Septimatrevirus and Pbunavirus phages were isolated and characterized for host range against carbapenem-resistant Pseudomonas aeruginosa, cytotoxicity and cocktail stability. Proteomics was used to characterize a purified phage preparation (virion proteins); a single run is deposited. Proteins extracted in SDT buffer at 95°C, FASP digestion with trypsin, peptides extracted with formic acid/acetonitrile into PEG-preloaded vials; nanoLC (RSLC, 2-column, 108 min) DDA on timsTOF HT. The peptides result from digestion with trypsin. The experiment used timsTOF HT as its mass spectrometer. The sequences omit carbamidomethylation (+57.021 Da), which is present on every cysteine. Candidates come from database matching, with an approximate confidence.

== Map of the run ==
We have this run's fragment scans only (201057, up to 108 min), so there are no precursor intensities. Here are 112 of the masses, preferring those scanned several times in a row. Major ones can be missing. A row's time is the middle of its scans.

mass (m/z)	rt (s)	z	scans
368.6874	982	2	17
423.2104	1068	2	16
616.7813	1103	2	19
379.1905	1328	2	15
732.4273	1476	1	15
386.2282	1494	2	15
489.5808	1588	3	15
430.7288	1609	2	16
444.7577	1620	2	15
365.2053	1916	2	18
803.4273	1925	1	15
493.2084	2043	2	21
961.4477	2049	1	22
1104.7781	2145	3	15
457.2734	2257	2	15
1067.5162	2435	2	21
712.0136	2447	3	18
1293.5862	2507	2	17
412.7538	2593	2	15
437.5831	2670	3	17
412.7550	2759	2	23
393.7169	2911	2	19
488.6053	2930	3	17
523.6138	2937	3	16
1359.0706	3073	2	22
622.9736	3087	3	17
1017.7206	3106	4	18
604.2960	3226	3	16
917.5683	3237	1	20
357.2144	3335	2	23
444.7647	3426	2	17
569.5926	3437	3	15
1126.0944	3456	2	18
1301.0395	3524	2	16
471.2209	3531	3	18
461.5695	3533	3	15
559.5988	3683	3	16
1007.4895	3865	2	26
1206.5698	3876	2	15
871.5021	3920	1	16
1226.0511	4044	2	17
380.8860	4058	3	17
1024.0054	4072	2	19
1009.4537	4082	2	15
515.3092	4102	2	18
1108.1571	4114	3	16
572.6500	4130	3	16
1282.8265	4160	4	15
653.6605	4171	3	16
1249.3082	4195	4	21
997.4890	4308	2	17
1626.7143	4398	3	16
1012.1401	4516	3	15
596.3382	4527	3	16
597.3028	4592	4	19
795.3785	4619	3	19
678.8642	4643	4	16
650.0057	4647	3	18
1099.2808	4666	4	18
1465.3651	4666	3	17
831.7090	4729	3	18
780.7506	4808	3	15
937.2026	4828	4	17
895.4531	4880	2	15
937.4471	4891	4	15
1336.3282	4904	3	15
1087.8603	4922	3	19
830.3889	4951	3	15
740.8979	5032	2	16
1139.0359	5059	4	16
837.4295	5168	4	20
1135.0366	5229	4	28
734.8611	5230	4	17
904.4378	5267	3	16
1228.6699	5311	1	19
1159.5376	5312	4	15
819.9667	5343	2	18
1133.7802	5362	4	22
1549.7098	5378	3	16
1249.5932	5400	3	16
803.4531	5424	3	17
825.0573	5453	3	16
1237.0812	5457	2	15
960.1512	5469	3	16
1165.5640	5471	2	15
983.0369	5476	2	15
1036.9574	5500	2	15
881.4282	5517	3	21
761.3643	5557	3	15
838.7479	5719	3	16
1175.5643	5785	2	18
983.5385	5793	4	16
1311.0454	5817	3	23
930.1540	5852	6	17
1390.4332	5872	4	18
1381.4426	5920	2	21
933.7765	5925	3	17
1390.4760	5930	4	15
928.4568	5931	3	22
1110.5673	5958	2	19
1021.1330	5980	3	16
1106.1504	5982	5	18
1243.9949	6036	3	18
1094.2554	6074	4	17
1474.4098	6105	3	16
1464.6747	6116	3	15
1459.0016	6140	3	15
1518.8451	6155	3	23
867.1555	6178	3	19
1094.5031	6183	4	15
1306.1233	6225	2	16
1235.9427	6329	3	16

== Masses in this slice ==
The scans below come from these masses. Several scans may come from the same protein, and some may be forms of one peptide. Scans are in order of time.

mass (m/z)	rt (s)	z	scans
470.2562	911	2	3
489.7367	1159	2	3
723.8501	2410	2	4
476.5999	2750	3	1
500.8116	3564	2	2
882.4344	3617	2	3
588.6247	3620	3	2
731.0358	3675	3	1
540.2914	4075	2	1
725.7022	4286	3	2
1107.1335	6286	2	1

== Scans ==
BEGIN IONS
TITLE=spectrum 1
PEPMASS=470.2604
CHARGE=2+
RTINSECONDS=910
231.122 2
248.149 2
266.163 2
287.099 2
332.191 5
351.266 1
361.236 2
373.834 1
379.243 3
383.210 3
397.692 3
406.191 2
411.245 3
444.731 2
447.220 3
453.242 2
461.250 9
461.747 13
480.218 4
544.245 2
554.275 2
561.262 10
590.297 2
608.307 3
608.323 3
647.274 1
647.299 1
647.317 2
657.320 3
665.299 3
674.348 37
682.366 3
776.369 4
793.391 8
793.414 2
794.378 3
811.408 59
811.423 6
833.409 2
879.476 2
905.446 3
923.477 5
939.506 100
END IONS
Annotation:
y3 +GQK: 332.191
y4 +D: 447.220
y5 +N: 561.262
y6 +L: 674.348
y7 +H: 811.408
b2 +KH: 266.163
b3 +L: 379.243
b5 +ND: 608.323
b7 +GQ: 793.391
y5-NH3: 544.245
y6-NH3: 657.320
y7-NH3: 794.378
y7-NH3++: 397.692
b2-H2O: 248.149
b3-H2O: 361.236
b5-H2O: 590.297
b6-H2O: 647.317
b7-NH3: 776.369
parent-H2O++: 461.250
parent-NH3++: 461.747
parent: 939.506
internal NDG: 287.099
internal HLND: 480.218
Best hit: KHLNDGQK [90%]

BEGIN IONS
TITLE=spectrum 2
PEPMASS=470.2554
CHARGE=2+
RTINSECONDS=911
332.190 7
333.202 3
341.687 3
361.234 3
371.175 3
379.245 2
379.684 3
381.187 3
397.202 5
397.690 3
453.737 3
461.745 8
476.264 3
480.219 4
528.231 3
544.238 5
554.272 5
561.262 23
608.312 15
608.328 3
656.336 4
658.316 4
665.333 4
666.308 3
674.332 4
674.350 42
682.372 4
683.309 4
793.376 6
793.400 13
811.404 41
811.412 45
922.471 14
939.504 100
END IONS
The same precursor as scan 1 and at about the same time. Shared peaks include scan 1's b3, b5, b7, y3, y5, y6 and y7.
Annotation:
y3 +GQK: 332.190
y5 +ND: 561.262
y6 +L: 674.350
y7 +H: 811.404
b3 +KHL: 379.245
b5 +ND: 608.312
b6 +G: 665.333
b7 +Q: 793.400
b7++: 397.202
y5-NH3: 544.238
y6-H2O: 656.336
y7-NH3++: 397.690
b3-H2O: 361.234
b4-NH3: 476.264
parent-NH3++: 461.745
parent: 939.504
internal HLND: 480.219
Best hit: KHLNDGQK [99%]

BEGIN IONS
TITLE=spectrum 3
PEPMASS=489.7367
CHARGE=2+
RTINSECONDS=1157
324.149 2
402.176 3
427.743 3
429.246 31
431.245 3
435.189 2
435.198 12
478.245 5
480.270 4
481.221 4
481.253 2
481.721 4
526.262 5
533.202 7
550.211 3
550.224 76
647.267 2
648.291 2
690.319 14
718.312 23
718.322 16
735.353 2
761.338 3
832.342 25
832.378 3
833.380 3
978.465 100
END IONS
Annotation:
y4: 429.246
b3 +RYD: 435.198
b4 +D: 550.224
b5 +P: 647.267
b5++: 324.149
b6 +A: 718.312
b7 +N: 832.342
y5-H2O: 526.262
b4-NH3: 533.202
a6: 690.319
parent-NH3++: 481.221
parent: 978.465
parent-NH3++ M+1: 481.721
Best hit: RYDDPANK [85%]

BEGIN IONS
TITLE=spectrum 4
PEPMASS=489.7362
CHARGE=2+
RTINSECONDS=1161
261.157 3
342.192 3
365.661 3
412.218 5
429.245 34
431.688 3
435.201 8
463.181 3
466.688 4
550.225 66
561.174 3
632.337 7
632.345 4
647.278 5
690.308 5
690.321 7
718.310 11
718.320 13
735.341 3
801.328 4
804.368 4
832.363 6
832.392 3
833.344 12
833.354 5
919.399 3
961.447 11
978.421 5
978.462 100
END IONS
Same precursor as scan 3 and at about the same time. Recurring here: scan 3's b3, b4, b5, b6 and y4.
Annotation:
y2 +NK: 261.157
y4 +PA: 429.245
b3 +RYD: 435.201
b4 +D: 550.225
b5 +P: 647.278
b6 +A: 718.320
b7 +N: 832.363
y4-NH3: 412.218
a6: 690.321
a7: 804.368
Best hit: RYDDPANK [85%]

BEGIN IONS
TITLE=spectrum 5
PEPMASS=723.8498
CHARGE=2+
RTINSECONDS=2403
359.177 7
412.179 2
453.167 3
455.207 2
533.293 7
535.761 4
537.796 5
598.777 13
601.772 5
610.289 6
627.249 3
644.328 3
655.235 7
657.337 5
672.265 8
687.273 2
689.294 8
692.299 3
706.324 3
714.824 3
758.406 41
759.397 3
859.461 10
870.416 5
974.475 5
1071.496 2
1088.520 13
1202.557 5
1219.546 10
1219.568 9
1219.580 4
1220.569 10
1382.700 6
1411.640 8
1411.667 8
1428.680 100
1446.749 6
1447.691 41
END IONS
Annotation:
y5: 533.293
y7 +PQ: 758.406
y8 +T: 859.461
y9 +D: 974.475
y10 +N: 1088.520
y11 +M: 1219.568
y11++: 610.289
b3 +QVM: 359.177
b6 +NDT: 689.294
y6-NH3: 644.328
y10-NH3: 1071.496
y10-H2O++: 535.761
y11-NH3: 1202.557
y11-NH3++: 601.772
b4-H2O: 455.207
b6-NH3: 672.265
y11 M+1: 1220.569
Best hit: QVMNDTPQGELSK [99%]

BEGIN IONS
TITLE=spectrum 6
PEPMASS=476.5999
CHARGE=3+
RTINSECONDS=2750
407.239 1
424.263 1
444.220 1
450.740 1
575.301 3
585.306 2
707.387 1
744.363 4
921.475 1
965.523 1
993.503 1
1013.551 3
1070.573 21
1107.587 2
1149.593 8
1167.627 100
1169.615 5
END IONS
Annotation:
y7: 744.363
y8++ +R: 450.740
y9 +I: 1013.551
y10 +G: 1070.573
y11 +P: 1167.627
y4-NH3: 444.220
Best hit: FIPGIRPGEQSAR [90%]

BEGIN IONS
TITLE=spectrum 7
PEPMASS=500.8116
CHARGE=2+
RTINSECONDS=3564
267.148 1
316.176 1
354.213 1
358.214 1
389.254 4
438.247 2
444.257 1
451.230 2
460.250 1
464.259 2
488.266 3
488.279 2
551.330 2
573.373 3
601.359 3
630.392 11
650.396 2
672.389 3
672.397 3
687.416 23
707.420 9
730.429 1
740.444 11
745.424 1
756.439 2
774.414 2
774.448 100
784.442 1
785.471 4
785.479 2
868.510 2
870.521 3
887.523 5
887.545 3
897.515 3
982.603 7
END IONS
Annotation:
y3 +TLR: 389.254
y5 +AL: 573.373
y6 +G: 630.392
y7 +G: 687.416
y8 +S: 774.448
y9 +L: 887.523
y8-H2O: 756.439
Best hit: LLSGGALTLR [98%]

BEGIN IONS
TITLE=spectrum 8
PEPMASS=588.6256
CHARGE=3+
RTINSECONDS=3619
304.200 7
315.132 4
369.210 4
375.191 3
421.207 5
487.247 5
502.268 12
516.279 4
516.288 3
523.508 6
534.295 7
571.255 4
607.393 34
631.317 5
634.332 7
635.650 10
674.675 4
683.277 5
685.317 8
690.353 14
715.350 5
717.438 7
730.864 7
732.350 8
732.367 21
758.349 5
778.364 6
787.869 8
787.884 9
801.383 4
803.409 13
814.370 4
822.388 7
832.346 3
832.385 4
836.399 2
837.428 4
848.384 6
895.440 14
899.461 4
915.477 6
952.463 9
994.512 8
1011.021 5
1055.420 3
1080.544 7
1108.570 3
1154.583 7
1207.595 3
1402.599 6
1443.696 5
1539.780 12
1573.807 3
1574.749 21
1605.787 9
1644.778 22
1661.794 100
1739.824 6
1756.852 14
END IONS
Annotation:
y4: 502.268
y5 +E: 631.317
y6 +T: 732.367
y7 +A: 803.409
y10 +QYL: 1207.595
b3 +DQA: 315.132
b6 +LEQ: 685.317
b7 +Y: 848.384
y6-NH3: 715.350
y8-NH3: 899.461
b13-H2O: 1443.696
Best hit: DQALEQYLATEQAQR [99%]

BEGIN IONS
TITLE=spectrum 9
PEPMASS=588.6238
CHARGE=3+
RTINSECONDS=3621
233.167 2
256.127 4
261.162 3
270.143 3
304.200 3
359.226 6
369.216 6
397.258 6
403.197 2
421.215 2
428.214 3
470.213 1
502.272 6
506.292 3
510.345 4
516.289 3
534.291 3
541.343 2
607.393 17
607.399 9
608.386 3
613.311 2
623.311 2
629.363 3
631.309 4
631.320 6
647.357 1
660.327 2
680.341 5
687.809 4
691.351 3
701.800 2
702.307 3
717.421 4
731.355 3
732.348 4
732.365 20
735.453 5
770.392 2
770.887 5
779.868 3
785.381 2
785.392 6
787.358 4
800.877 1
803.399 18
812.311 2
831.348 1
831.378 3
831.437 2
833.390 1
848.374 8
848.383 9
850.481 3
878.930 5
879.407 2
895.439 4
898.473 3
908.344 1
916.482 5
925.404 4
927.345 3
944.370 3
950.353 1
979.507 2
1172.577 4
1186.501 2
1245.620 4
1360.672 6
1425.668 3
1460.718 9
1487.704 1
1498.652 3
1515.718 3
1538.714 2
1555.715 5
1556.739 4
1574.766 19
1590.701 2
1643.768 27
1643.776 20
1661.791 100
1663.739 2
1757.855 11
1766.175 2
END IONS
Same precursor as scan 8 and at about the same time. Shared peaks include scan 8's b7, y4, y5, y6 and y7.
Annotation:
y4: 502.272
y5 +E: 631.320
y6 +T: 732.365
y7 +A: 803.399
y8 +L: 916.482
b4: 428.214
b7 +EQY: 848.374
y5-H2O: 613.311
y7-H2O: 785.392
y8-H2O: 898.473
b7-NH3: 831.348
Best hit: DQALEQYLATEQAQR [90%]

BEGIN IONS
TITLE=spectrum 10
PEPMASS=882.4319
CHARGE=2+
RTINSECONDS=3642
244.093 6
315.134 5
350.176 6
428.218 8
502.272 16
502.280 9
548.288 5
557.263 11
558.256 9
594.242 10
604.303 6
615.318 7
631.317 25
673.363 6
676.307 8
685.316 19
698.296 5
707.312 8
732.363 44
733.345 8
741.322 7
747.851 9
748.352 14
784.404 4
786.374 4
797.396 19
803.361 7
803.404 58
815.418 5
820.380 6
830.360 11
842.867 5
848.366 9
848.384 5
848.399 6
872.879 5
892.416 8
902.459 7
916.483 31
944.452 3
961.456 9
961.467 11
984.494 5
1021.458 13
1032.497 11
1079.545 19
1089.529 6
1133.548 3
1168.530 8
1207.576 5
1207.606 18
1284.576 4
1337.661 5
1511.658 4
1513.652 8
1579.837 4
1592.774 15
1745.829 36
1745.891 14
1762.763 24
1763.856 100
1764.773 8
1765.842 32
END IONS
The same neutral mass as scan 9, in a different charge state and at about the same time. Recurring here: that scan's b4, b7, y4, y5, y6, y7 and y8.
Annotation:
y4: 502.272
y5 +E: 631.317
y6 +T: 732.363
y7 +A: 803.404
y8 +L: 916.483
y9 +Y: 1079.545
y10 +Q: 1207.606
y10++: 604.303
b2 +DQ: 244.093
b3 +A: 315.134
b4 +L: 428.218
b5 +E: 557.263
b6 +Q: 685.316
b7 +Y: 848.384
b8 +L: 961.467
b9 +A: 1032.497
b10 +T: 1133.548
y7-NH3: 786.374
b7-H2O: 830.360
b8-NH3: 944.452
a7: 820.380
parent: 1763.856
Best hit: DQALEQYLATEQAQR [99%]

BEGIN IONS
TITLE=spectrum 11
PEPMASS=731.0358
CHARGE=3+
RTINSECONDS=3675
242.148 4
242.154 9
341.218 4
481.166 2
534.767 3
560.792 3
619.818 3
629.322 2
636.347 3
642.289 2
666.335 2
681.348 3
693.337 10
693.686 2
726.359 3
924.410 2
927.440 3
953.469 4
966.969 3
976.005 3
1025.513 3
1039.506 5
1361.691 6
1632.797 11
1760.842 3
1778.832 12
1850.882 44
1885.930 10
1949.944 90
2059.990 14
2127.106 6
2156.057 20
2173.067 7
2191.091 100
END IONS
Annotation:
y5: 636.347
y8 +SET: 953.469
y12: 1361.691
y12++: 681.348
y15 +GDV: 1632.797
y17 +AM[Oxidation]: 1850.882
y18 +V: 1949.944
y19++ +Q: 1039.506
y19+++: 693.337
b2 +IQ: 242.148
b3 +V: 341.218
b10++: 534.767
b12++ +VA: 619.818
b18++: 927.440
y18-NH3++: 966.969
y19-H2O: 2059.990
parent: 2191.091
Best hit: IQVAM[Oxidation]GDVTHVASETIQGYR [90%]

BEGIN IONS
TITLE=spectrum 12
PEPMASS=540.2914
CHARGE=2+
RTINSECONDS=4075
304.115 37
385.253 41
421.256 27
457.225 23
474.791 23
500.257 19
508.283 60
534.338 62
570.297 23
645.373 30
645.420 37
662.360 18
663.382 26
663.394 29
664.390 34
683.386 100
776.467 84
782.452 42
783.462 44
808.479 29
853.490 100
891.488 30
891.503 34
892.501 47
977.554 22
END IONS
Annotation:
y3 +FVR: 421.256
y4 +L: 534.338
y5 +E: 663.382
y6 +L: 776.467
y7 +D: 891.488
b3 +TSD: 304.115
y5-H2O: 645.373
Best hit: TSDLELFVR [99%]

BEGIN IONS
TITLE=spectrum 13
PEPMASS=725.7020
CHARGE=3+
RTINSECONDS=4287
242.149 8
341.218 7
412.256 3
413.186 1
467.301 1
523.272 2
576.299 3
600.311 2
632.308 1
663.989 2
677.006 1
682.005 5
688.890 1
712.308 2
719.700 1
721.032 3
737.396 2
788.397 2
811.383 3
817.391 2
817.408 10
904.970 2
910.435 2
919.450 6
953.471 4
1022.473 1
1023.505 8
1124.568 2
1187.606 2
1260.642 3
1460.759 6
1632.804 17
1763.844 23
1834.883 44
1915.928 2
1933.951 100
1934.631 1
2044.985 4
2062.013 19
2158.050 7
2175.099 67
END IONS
Relative to scan 11, this peptide measures about 16.00 Da lighter. Recurring here: scan 11's b2, b3, y8 and y15. Moved by the same mass, divided by the ion's charge: scan 11's b18++ to 919.450, y17 to 1834.883, y18 to 1933.951.
Annotation:
y4: 523.272
y6 +TI: 737.396
y8 +SE: 953.471
y11 +HVA: 1260.642
y13 +VT: 1460.759
y14++ +D: 788.397
y15 +G: 1632.804
y16 +M: 1763.844
y17 +A: 1834.883
y18 +V: 1933.951
y19 +Q: 2062.013
b2 +IQ: 242.149
b3 +V: 341.218
b4 +A: 412.256
b6 +MG: 600.311
b11++: 576.299
b18++: 919.450
y18-H2O: 1915.928
y19-NH3: 2044.985
parent-H2O+++: 719.700
parent: 2175.099
Best hit: IQVAMGDVTHVASETIQGYR [99%]

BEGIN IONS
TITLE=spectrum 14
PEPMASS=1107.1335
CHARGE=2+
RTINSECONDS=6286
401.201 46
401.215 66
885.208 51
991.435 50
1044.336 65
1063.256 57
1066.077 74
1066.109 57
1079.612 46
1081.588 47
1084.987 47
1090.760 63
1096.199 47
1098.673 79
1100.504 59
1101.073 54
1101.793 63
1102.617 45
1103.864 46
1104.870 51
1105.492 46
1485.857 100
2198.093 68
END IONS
Annotation: -
Best hit: unidentified

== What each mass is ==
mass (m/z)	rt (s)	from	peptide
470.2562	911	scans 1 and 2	KHLNDGQK
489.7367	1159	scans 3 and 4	RYDDPANK
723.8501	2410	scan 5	QVMNDTPQGELSK
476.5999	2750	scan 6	FIPGIRPGEQSAR
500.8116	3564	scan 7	LLSGGALTLR
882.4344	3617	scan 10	DQALEQYLATEQAQR
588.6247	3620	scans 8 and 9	DQALEQYLATEQAQR
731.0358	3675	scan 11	IQVAM[Oxidation]GDVTHVASETIQGYR
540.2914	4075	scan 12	TSDLELFVR
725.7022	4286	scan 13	IQVAMGDVTHVASETIQGYR
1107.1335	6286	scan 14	unassigned